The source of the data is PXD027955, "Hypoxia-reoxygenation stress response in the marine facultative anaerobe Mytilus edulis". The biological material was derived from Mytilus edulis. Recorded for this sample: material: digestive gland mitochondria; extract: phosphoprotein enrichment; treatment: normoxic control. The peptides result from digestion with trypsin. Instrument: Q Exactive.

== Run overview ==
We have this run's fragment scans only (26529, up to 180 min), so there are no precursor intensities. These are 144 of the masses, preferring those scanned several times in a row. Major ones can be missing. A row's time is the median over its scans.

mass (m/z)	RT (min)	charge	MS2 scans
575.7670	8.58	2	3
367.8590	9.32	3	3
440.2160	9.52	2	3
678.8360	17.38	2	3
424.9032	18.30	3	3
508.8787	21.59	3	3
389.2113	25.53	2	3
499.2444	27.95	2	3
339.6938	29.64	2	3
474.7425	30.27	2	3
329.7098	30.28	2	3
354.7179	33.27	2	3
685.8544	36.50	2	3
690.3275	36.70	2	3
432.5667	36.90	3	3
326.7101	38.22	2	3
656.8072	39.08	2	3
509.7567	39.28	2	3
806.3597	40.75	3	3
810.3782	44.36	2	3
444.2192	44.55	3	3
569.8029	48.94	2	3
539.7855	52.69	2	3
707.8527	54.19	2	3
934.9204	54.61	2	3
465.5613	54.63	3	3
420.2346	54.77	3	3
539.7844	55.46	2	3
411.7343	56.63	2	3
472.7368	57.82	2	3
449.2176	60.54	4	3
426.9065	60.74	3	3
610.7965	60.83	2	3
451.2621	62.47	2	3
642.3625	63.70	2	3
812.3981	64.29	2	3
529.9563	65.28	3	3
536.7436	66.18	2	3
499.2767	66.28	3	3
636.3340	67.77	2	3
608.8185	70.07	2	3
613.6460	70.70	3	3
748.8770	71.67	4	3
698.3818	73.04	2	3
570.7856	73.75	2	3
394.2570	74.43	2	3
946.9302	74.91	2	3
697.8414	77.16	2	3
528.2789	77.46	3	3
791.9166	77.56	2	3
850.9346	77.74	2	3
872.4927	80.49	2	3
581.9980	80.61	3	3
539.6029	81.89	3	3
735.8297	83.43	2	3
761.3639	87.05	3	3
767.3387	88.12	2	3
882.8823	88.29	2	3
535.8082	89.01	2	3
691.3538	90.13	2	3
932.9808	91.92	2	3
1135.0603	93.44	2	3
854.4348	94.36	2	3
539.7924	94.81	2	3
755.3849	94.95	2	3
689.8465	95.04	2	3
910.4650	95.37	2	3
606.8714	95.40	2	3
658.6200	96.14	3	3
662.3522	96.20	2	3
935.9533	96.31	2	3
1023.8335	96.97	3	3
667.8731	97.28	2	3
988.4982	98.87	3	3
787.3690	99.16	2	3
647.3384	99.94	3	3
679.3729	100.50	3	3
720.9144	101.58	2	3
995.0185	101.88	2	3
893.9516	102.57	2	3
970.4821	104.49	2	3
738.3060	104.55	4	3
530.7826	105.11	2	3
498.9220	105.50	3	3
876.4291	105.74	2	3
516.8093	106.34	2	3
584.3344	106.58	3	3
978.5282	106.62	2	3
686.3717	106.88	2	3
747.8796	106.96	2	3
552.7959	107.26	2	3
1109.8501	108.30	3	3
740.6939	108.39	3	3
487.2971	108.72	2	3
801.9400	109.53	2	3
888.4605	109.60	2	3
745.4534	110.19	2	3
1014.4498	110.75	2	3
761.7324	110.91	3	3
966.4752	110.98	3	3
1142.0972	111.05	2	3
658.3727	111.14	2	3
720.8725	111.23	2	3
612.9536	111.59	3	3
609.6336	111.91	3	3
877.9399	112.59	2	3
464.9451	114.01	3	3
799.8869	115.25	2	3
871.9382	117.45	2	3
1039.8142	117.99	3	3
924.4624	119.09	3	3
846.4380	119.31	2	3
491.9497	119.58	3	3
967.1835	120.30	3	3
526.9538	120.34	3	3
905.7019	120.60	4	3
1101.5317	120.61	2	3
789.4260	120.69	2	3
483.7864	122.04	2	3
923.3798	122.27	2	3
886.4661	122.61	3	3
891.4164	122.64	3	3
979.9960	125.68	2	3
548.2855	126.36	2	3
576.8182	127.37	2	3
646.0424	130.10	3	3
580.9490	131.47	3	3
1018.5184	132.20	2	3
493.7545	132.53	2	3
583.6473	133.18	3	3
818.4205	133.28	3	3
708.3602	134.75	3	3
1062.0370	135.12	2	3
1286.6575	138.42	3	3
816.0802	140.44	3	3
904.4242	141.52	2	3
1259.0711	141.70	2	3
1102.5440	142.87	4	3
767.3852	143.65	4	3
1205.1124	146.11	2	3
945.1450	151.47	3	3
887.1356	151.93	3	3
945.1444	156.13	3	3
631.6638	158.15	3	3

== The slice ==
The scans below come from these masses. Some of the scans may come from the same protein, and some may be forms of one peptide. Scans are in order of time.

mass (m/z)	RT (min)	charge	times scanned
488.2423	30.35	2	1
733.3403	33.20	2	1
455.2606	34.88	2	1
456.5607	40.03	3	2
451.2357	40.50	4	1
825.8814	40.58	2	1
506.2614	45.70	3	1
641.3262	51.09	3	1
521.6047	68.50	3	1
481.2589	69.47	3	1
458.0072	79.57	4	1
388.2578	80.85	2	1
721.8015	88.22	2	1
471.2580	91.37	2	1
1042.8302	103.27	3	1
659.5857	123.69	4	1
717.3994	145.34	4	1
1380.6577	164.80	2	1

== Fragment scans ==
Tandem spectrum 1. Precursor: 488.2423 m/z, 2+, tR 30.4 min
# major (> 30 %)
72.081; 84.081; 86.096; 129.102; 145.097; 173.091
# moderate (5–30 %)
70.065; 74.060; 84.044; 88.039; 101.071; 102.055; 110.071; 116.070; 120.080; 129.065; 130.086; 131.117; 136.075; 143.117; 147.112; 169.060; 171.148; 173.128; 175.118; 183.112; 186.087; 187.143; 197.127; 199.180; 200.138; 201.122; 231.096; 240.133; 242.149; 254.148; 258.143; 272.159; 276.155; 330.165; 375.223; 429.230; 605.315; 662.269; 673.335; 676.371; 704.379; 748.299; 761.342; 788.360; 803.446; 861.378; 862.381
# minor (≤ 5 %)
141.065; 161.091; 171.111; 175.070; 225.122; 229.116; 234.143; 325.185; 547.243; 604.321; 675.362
Candidate sequences:
#1 LTVDENER (80%)
Source protein: ABCA3 (MEDL_52800, A0A8S3UDJ4), if the peptide is right
Fragment ions: 72.081 immonium V, 74.060 immonium T, 84.044 immonium E-H2O, 86.096 immonium L/I, 88.039 immonium D, 102.055 immonium E, 175.118 y1, 187.143 a2, 197.127 b2-H2O, 429.230 b4, 547.243 y4, 662.269 y5, 761.342 y6, 862.381 y7
Likely co-fragmented peptide: TAVVTEVEK (2+, m/z 488.27): 147.112 y1, 173.091 b2, 272.159 b3, 276.155 y2, 375.223 y3, 704.379 y6, 803.446 y7

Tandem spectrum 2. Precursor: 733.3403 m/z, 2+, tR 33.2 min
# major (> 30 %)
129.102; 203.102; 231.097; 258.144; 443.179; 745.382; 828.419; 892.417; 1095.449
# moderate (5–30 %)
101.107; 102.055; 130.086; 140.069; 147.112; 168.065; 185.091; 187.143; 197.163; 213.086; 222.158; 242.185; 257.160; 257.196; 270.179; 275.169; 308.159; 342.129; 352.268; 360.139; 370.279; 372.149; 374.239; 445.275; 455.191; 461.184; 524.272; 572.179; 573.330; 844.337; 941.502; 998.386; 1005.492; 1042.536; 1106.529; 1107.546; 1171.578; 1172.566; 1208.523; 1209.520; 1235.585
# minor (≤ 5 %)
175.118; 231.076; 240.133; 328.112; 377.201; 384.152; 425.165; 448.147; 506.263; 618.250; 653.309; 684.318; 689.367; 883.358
Candidate sequences:
#1 TEETIM(ox)GDQAVQK (90%)
Source protein: RP-S7 (MEDL_6582, A0A8S3QBM3)
Fragment ions: 101.107 immonium K, 102.055 immonium E, 129.102 y1-H2O, 130.086 y1-NH3, 147.112 y1, 203.102 a2, 213.086 b2-H2O, 231.097 b2, 257.160 y2-H2O, 258.144 y2-NH3, 275.169 y2, 342.129 b3-H2O, 360.139 b3, 372.149 internal GDQA, 374.239 y3, 443.179 b4-H2O, 445.275 y4, 448.147 internal M(ox)GDQ, 461.184 b4, 573.330 y5, 745.382 y7, 828.419 y8-CH4SO, 892.417 y8, 941.502 y9-CH4SO, 1005.492 y9, 1106.529 y10, 1235.585 y11
Likely co-fragmented peptide: KKLPDDDEFTEK (2+, m/z 732.86): 257.196 b2, 370.279 b3, 377.201 y3, 524.272 y4, 653.309 y5, 883.358 y7, 998.386 y8, 1095.449 y9, 1208.523 y10

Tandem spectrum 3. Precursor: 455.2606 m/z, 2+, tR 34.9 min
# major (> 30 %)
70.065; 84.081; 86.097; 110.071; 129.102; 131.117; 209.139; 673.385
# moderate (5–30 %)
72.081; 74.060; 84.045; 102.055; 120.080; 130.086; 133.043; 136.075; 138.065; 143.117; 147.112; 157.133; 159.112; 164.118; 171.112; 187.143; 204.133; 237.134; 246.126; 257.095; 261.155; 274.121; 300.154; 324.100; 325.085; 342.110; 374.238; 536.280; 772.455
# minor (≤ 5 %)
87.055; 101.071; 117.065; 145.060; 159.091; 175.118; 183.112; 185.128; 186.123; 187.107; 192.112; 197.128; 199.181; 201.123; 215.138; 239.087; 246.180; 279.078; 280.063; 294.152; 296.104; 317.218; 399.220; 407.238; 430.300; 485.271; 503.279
Candidate sequences:
#1 HVGLELGGK (99%)
Source protein: ALDH9A1 (MEDL_46550, A0A8S3TVT1)
Fragment ions: 72.081 immonium V, 84.045 immonium E-H2O, 84.081 immonium K-NH3, 86.097 immonium L/I, 102.055 immonium E, 110.071 immonium H, 129.102 y1-H2O, 130.086 y1-NH3, 143.117 internal GL-CO, 147.112 y1, 171.112 internal GL, 186.123 y2-H2O, 187.107 y2-NH3, 204.133 y2, 209.139 a2, 237.134 b2, 261.155 y3, 294.152 b3, 300.154 internal GLE, 374.238 y4, 399.220 internal VGLE, 407.238 b4, 485.271 y5-H2O, 503.279 y5, 536.280 b5, 673.385 y7, 772.455 y8

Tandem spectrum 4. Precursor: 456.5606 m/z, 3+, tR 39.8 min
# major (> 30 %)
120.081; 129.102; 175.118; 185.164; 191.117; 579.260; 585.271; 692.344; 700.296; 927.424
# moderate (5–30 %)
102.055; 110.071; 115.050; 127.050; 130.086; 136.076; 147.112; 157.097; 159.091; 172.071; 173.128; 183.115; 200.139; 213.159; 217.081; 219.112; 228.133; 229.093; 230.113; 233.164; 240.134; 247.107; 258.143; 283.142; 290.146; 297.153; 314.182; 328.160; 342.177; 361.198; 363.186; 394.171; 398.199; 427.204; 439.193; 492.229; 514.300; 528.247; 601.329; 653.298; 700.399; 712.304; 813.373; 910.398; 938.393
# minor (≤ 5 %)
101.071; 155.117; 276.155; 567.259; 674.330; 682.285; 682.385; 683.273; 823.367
Candidate sequences:
#1 M(ox)VLRC(cam)TDISEK (85%)
Fragment ions: 102.055 immonium E, 129.102 y1-H2O, 130.086 y1-NH3, 147.112 y1, 258.143 y2-H2O, 276.155 y2, 363.186 y3, 674.330 y6-H2O, 692.344 y6

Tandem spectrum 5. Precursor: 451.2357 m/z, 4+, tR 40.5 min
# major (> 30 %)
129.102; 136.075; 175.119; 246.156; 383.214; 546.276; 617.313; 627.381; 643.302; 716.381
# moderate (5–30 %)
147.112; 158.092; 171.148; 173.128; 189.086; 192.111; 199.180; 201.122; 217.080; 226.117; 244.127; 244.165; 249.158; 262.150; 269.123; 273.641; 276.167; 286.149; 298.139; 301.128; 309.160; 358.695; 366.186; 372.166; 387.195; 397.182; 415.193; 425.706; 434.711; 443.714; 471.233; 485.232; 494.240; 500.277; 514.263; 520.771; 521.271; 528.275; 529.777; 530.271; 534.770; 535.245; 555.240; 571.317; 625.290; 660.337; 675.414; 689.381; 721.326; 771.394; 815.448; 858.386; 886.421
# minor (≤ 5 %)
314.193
Candidate sequences:
#1 EREIDKDTVVAYHAR (99%)
Source protein: Uncharacterized protein (MEDL_20850, A0A8S3RHM0)
Fragment ions: 136.075 immonium Y, 158.092 y1-NH3, 173.128 internal TV-CO, 175.119 y1, 189.086 internal DT-CO, 192.111 y3++, 201.122 internal TV, 217.080 internal DT, 244.127 internal DK, 246.156 y2, 269.123 b2-NH3, 273.641 y4++, 286.149 b2, 301.128 internal YH, 309.160 y5++, 358.695 y6++, 366.186 y3-NH3, 372.166 internal AYH, 383.214 y3, 387.195 a3, 397.182 b3-H2O, 415.193 b3, 434.711 b7-H2O++, 443.714 b7++, 471.233 internal VAYH, 485.232 b8-H2O++, 494.240 b8++, 500.277 a4, 514.263 internal REID, 528.275 b4, 534.770 b9-H2O++, 546.276 y4, 617.313 y5, 625.290 b5-H2O, 643.302 b5, 716.381 y6, 771.394 b6, 815.448 y7, 886.421 b7

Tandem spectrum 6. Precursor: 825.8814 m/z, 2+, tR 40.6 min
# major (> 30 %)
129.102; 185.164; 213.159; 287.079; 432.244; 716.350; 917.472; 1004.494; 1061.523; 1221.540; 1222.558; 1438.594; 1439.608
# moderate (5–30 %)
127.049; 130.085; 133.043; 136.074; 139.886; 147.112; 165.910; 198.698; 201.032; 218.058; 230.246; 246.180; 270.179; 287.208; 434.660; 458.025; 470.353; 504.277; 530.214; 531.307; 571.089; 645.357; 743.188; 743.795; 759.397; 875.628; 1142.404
Candidate sequences:
#1 LVGC(cam)C(cam)GSGTNNVGEVK (99%)
Source protein: KCTD8_12_16 (MEDL_44680, A0A8S3TDT5)
Fragment ions: 129.102 y1-H2O, 130.085 y1-NH3, 133.043 immonium C(cam), 147.112 y1, 185.164 a2, 213.159 b2, 218.058 internal GC(cam), 246.180 y2, 270.179 b3, 432.244 y4, 531.307 y5, 645.357 y6, 759.397 y7, 917.472 y9, 1004.494 y10, 1061.523 y11, 1221.540 y12, 1438.594 y14, 1439.608 y14 isotope

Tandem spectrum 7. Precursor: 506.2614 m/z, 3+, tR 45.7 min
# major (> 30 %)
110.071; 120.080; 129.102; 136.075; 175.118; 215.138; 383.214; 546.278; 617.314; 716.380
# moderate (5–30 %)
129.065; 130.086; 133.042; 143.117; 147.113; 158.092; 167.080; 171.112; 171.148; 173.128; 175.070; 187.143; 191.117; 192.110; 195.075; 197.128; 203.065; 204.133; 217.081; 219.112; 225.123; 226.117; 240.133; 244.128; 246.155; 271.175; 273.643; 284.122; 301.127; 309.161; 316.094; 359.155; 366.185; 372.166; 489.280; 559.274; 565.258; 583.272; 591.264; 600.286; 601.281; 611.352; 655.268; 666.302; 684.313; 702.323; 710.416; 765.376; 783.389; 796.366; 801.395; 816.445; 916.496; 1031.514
Relative to scan 5, the neutral mass is about 285.15 Da lighter. Recurring here: that scan's y2, y3, y3++, y4, y4++, y5, y5++ and y6. Shifted by that mass: that scan's b7 to 601.281 (b5 here).
Candidate sequences:
#1 EIDKDTVVAYHAR (99%)
Source protein: Uncharacterized protein (MEDL_20850, A0A8S3RHM0)
Fragment ions: 110.071 immonium H, 136.075 immonium Y, 143.117 internal VA-CO, 158.092 y1-NH3, 171.112 internal VA, 175.118 y1, 192.110 y3++, 215.138 a2, 217.081 internal DT, 225.123 b2-H2O, 244.128 internal DK, 246.155 y2, 273.643 y4++, 301.127 internal YH, 309.161 y5++, 359.155 internal DKD, 366.185 y3-NH3, 372.166 internal AYH, 383.214 y3, 546.278 y4, 559.274 b10-NH3++, 583.272 b5-H2O, 600.286 y5-NH3, 601.281 b5, 617.314 y5, 684.313 b6-H2O, 702.323 b6, 716.380 y6, 783.389 b7-H2O, 801.395 b7, 916.496 y8, 1031.514 y9

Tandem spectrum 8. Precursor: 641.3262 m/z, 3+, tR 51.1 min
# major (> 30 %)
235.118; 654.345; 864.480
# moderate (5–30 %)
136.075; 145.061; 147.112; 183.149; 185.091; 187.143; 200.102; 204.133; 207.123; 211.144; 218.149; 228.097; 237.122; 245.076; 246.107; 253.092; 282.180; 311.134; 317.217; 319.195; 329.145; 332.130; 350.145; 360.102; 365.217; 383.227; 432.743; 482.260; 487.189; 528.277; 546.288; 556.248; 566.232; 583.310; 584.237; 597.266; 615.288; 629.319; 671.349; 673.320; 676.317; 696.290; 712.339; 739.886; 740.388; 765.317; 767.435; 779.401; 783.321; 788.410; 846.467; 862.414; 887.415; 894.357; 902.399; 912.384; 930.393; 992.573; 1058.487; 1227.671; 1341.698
Candidate sequences:
#1 SGTTPHDSFKPLATYTAK (99%)
Source protein: Uncharacterized protein (MEDL_20850, A0A8S3RHM0)
Fragment ions: 136.075 immonium Y, 145.061 b2, 147.112 y1, 183.149 internal PL-CO, 207.123 internal PH-CO, 211.144 internal PL, 218.149 y2, 228.097 b3-H2O, 235.118 internal PH, 246.107 b3, 253.092 internal HD, 282.180 internal PLA, 319.195 y3, 329.145 b4-H2O, 350.145 internal PHD, 383.227 internal PLAT, 432.743 y8++, 482.260 y4, 487.189 internal HDSF, 546.288 internal PLATY, 583.310 y5, 654.345 y6, 671.349 y12++, 696.290 b7, 712.339 b14-NH3++, 739.886 y13++, 740.388 y13++ isotope, 765.317 b8-H2O, 767.435 y7, 779.401 y14-H2O++, 783.321 b8, 788.410 y14++, 846.467 y8-H2O, 864.480 y8, 902.399 a9, 912.384 b9-H2O, 930.393 b9, 992.573 y9, 1058.487 b10, 1341.698 y12

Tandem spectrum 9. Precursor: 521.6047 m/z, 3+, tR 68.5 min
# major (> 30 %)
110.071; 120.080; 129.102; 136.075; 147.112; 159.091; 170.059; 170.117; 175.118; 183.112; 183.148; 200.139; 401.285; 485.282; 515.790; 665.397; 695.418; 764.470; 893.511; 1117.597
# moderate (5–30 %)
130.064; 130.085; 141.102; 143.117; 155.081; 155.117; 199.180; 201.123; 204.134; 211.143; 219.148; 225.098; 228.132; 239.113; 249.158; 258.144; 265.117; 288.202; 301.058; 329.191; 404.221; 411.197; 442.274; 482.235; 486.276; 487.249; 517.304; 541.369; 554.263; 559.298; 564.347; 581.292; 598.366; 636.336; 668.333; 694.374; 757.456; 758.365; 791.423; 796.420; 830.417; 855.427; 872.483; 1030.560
Candidate sequences:
#1 NLAM(ox)SHEVTYLLR (99%)
Source protein: HUGT (MEDL_42538, A0A8S3T7P7)
Fragment ions: 110.071 immonium H, 136.075 immonium Y, 175.118 y1, 183.112 internal VT-H2O, 200.139 a2, 201.123 internal VT, 225.098 internal SH, 228.132 b2, 265.117 internal TY, 288.202 y2, 401.285 y3, 515.790 y8++, 559.298 y9++, 564.347 y4, 636.336 y11-CH4SO++, 665.397 y5, 668.333 y11++, 764.470 y6, 893.511 y7, 1030.560 y8, 1117.597 y9

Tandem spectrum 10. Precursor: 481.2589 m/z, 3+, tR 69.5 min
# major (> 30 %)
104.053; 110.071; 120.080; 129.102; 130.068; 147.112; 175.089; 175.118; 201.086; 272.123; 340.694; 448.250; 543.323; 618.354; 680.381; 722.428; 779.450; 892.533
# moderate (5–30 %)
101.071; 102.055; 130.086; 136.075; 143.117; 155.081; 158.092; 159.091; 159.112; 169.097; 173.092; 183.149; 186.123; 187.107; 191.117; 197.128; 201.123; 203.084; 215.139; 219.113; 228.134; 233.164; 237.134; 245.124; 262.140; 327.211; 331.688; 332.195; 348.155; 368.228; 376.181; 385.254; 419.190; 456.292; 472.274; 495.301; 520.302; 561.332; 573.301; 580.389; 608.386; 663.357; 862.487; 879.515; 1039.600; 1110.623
Candidate sequences:
#1 MAEAFIVHSAPIR (99%)
Source protein: HUGT (MEDL_42538, A0A8S3T7P7)
Fragment ions: 102.055 immonium E, 104.053 immonium M, 110.071 immonium H, 120.080 immonium F, 158.092 y1-NH3, 169.097 internal AP, 173.092 internal AE-CO, 175.089 a2, 175.118 y1, 191.117 internal AF-CO, 201.086 internal AE, 203.084 b2, 219.113 internal AF, 237.134 internal VH, 272.123 internal AEA, 331.688 y6-H2O++, 332.195 internal AFI, 340.694 y6++, 348.155 internal EAF, 368.228 y3-NH3, 385.254 y3, 419.190 internal AEAF, 456.292 y4, 520.302 y9++, 543.323 y5, 663.357 y6-NH3, 680.381 y6, 779.450 y7, 892.533 y8, 1039.600 y9

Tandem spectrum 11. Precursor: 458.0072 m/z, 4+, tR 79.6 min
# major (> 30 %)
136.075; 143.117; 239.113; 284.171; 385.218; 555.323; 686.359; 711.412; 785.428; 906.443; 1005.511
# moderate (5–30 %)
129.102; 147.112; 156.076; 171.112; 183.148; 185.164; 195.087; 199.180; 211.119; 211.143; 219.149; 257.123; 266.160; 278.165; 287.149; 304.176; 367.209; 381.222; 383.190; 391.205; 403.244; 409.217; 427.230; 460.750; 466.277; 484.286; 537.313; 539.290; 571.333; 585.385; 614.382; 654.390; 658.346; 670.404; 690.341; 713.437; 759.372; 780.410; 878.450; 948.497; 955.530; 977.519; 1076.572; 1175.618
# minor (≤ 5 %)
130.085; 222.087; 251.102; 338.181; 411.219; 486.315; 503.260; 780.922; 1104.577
Candidate sequences:
#1 GLVFRPIGDYGVAVTHK (99%)
Source protein: Uncharacterized protein (MEDL_20850, A0A8S3RHM0)
Fragment ions: 129.102 y1-H2O, 130.085 y1-NH3, 136.075 immonium Y, 143.117 a2, 147.112 y1, 171.112 b2, 183.148 internal PI-CO, 211.119 internal TH-CO, 211.143 internal PI, 239.113 internal TH, 266.160 y2-H2O, 278.165 y5++, 284.171 y2, 304.176 internal FR, 338.181 internal VTH, 367.209 y3-H2O, 383.190 internal PIGD, 385.218 y3, 403.244 internal VFR, 409.217 internal AVTH, 466.277 y4-H2O, 484.286 y4, 537.313 y5-H2O, 555.323 y5, 654.390 y6, 670.404 b6, 711.412 y7, 955.530 b9, 1175.618 b11

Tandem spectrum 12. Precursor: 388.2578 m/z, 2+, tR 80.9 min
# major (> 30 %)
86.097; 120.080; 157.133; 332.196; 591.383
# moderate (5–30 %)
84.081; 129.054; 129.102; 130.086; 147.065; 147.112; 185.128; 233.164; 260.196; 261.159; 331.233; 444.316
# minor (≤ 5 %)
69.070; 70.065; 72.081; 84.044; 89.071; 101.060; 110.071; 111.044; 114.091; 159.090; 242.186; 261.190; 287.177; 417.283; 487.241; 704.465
Candidate sequences:
#1 AIFLALK (99%)
Source protein: HUGT (MEDL_42538, A0A8S3T7P7)
Fragment ions: 84.081 immonium K-NH3, 86.097 immonium L/I, 120.080 immonium F, 129.102 y1-H2O, 130.086 y1-NH3, 147.112 y1, 157.133 a2, 185.128 b2, 233.164 internal IF-CO, 242.186 y2-H2O, 260.196 y2, 261.159 internal IF, 331.233 y3, 332.196 b3, 444.316 y4, 591.383 y5, 704.465 y6

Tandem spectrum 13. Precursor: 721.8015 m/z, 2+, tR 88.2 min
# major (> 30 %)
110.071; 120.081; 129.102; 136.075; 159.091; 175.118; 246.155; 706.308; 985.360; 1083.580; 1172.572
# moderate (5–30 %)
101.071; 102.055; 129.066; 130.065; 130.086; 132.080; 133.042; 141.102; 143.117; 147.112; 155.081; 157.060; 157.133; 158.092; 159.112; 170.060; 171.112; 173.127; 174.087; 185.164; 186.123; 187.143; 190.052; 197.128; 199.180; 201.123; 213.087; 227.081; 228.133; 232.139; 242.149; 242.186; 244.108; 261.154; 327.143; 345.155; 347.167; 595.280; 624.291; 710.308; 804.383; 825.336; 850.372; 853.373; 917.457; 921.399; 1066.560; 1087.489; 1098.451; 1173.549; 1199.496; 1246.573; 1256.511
Candidate sequences:
#1 WGTIC(cam)DDSFDAR (99%)
Source protein: Soluble scavenger receptor cysteine-rich domain-containing protein SSC5D,Neurotrypsin (MEDL_49988, A0A8S3TVN9)
Fragment ions: 120.081 immonium F, 133.042 immonium C(cam), 158.092 y1-NH3, 159.091 immonium W, 175.118 y1, 244.108 b2, 246.155 y2, 327.143 b3-H2O, 345.155 b3, 595.280 y5, 710.308 y6, 825.336 y7, 985.360 y8, 1098.451 y9, 1199.496 y10, 1256.511 y11

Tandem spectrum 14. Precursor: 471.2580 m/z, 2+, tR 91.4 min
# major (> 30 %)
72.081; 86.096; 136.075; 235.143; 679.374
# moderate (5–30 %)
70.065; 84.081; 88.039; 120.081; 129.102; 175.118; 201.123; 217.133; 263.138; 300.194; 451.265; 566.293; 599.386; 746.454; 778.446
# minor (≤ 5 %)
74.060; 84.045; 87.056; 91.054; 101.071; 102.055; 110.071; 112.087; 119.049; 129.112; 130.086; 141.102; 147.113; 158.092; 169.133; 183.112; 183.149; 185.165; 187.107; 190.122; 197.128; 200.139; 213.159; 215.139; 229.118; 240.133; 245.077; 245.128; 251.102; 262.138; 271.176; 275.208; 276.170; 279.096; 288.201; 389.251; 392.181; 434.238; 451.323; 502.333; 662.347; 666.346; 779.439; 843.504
Candidate sequences:
#1 YVLDYLR (99%)
Source protein: KCTD8_12_16 (MEDL_44680, A0A8S3TDT5)
Fragment ions: 72.081 immonium V, 86.096 immonium L/I, 88.039 immonium D, 112.087 immonium R-NH3, 129.112 immonium R, 136.075 immonium Y, 158.092 y1-NH3, 175.118 y1, 185.165 internal VL-CO, 201.123 internal LD-CO, 213.159 internal VL, 229.118 internal LD, 235.143 a2, 245.128 b2-H2O, 251.102 internal DY-CO, 263.138 b2, 271.176 y2-NH3, 279.096 internal DY, 288.201 y2, 392.181 internal LDY, 434.238 y3-NH3, 451.265 y3, 566.293 y4, 662.347 y5-NH3, 679.374 y5, 778.446 y6

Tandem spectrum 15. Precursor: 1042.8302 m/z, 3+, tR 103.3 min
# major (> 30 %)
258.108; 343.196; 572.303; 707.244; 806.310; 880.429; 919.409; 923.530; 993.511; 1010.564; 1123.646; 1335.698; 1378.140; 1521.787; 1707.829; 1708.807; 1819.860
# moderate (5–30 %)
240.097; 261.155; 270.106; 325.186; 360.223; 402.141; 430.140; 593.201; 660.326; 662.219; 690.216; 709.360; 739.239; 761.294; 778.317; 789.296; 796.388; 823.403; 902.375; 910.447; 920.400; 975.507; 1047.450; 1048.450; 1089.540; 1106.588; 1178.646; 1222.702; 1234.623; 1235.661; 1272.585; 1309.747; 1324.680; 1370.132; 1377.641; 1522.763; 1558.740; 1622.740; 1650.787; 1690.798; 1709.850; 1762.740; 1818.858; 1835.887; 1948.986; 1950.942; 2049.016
Candidate sequences:
#1 EAGLPDGC(cam)YNVIQGEGETGALLGNHPDVNK via the M+2 peak (95%)
Source protein: ALDH9A1 (MEDL_46550, A0A8S3TVT1)
Fragment ions: 240.097 b3-H2O, 258.108 b3, 261.155 y2, 270.106 internal PDG, 343.196 y3-NH3, 360.223 y3, 430.140 internal PDGC(cam), 572.303 y5, 593.201 internal PDGC(cam)Y, 707.244 internal PDGC(cam)YN, 709.360 y6, 823.403 y7, 880.429 y8, 975.507 y9-H2O, 993.511 y9, 1106.588 y10, 1335.698 y13, 1377.641 y26++, 1378.140 y26++ isotope, 1690.798 y17-NH3, 1707.829 y17, 1818.858 y18-NH3, 1819.860 y18-NH3 isotope, 1835.887 y18, 1948.986 y19

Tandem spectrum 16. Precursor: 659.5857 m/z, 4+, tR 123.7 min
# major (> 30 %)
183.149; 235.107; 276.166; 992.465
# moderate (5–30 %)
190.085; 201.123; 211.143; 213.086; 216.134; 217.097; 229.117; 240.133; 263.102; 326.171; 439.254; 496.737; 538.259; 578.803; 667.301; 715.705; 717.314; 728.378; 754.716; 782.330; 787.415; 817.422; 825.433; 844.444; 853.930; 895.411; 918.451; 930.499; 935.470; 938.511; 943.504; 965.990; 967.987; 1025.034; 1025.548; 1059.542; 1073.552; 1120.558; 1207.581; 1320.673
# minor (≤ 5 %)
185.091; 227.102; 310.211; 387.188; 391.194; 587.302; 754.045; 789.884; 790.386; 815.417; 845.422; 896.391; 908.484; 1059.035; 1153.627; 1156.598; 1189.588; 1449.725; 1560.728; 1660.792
Candidate sequences:
#1 DFIDPIVEKEELSKPLDEFDTR (99%)
Source protein: RP-S7 (MEDL_6582, A0A8S3QBM3)
Fragment ions: 183.149 internal PI-CO, 185.091 internal DP-CO, 201.123 internal LS, 211.143 internal PI, 213.086 internal DP, 216.134 internal SK, 229.117 internal ID, 235.107 a2, 263.102 b2, 276.166 y2, 310.211 internal PIV, 326.171 internal IDP, 387.188 internal EKE, 391.194 y3, 439.254 internal IDPI, 496.737 y8++, 538.259 y4, 667.301 y5, 715.705 y18+++, 754.045 y19+++, 782.330 y6, 789.884 y13++, 790.386 y13++ isotope, 845.422 y14-NH3++, 853.930 y14++, 895.411 y7, 918.451 y15++, 967.987 y16++, 992.465 y8, 1120.558 y9, 1189.588 y10-H2O, 1207.581 y10, 1320.673 y11, 1449.725 y12

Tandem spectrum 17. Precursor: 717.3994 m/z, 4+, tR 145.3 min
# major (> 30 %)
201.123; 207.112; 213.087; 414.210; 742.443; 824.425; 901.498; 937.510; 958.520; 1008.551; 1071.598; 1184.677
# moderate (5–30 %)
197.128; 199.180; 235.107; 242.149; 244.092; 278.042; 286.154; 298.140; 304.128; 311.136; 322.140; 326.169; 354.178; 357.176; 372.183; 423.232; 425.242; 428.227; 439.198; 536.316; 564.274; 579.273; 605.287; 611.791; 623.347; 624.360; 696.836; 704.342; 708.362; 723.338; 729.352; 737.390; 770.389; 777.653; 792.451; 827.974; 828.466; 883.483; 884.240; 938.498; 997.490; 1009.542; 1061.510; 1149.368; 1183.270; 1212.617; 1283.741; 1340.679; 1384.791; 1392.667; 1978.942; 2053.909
Candidate sequences:
#1 VWQLQDLSLQAAQTVLLSEGPEALKK via the M+1 peak (85%)
Source protein: HUGT (MEDL_42538, A0A8S3T7P7)
Fragment ions: 286.154 b2, 298.140 internal PEA, 357.176 internal LQD, 414.210 b3, 428.227 internal WQL, 536.316 y10++, 742.443 y7, 770.389 b6, 792.451 y15++, 827.974 y16++, 883.483 b7, 958.520 y9, 1071.598 y10, 1184.677 y11, 1283.741 y12, 1384.791 y13

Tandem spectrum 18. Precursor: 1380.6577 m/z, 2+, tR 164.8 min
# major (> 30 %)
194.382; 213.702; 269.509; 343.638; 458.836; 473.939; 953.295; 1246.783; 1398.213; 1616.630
Candidate sequences:
#1 LNTPC(cam)SSSNGSEPNNGILSRPM(ox)QRK (60%)
Source protein: RING-type E3 ubiquitin transferase (MEDL_13628, A0A8S3QV62), if the peptide is right
Fragment ions: 1616.630 b16

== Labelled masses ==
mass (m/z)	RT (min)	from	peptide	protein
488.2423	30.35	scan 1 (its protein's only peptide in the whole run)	LTVDENER (uncertain)	ABCA3 (A0A8S3UDJ4), if the peptide is right (rests on one peptide)
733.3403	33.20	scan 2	TEETIM(ox)GDQAVQK	RP-S7 (A0A8S3QBM3)
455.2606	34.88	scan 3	HVGLELGGK	ALDH9A1 (A0A8S3TVT1)
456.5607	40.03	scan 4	M(ox)VLRC(cam)TDISEK	-
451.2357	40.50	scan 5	EREIDKDTVVAYHAR	Uncharacterized protein (A0A8S3RHM0)
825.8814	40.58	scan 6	LVGC(cam)C(cam)GSGTNNVGEVK	KCTD8_12_16 (A0A8S3TDT5)
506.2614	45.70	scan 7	EIDKDTVVAYHAR	Uncharacterized protein (A0A8S3RHM0)
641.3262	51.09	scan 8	SGTTPHDSFKPLATYTAK	Uncharacterized protein (A0A8S3RHM0)
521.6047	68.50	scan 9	NLAM(ox)SHEVTYLLR	HUGT (A0A8S3T7P7)
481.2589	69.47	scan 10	MAEAFIVHSAPIR	HUGT (A0A8S3T7P7)
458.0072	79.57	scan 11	GLVFRPIGDYGVAVTHK	Uncharacterized protein (A0A8S3RHM0)
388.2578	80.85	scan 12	AIFLALK	HUGT (A0A8S3T7P7)
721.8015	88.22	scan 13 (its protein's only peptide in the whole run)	WGTIC(cam)DDSFDAR	Soluble scavenger receptor cysteine-rich domain-containing protein SSC5D,Neurotrypsin (A0A8S3TVN9) (rests on one peptide)
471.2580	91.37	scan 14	YVLDYLR	KCTD8_12_16 (A0A8S3TDT5)
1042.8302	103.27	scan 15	EAGLPDGC(cam)YNVIQGEGETGALLGNHPDVNK via the M+2 peak	ALDH9A1 (A0A8S3TVT1)
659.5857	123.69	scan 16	DFIDPIVEKEELSKPLDEFDTR	RP-S7 (A0A8S3QBM3)
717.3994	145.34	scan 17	VWQLQDLSLQAAQTVLLSEGPEALKK via the M+1 peak	HUGT (A0A8S3T7P7)
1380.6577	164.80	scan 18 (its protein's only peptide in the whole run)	LNTPC(cam)SSSNGSEPNNGILSRPM(ox)QRK (uncertain)	RING-type E3 ubiquitin transferase (A0A8S3QV62), if the peptide is right (rests on one peptide)

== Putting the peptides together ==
- Scans 2 and 16: 2 peptides of RP-S7 (MEDL_6582, A0A8S3QBM3). These scans cover residues 37-58 and 68-80 of its 230 residues.
- Scans 3 and 15: 2 peptides of ALDH9A1 (MEDL_46550, A0A8S3TVT1). These scans cover residues 76-105 and 128-136 of its 352 residues.
- Scans 5, 7, 8 and 11: 4 peptides of Uncharacterized protein (MEDL_20850, A0A8S3RHM0). These scans cover residues 5-19, 110-126 and 141-158 of its 385 residues.
- Scans 6 and 14: 2 peptides of KCTD8_12_16 (MEDL_44680, A0A8S3TDT5). These scans cover residues 67-73 and 223-238 of its 259 residues.
- Scans 9, 10, 12 and 17: 4 peptides of HUGT (MEDL_42538, A0A8S3T7P7). These scans cover residues 172-184, 275-300, 471-483 and 759-765 of its 1215 residues.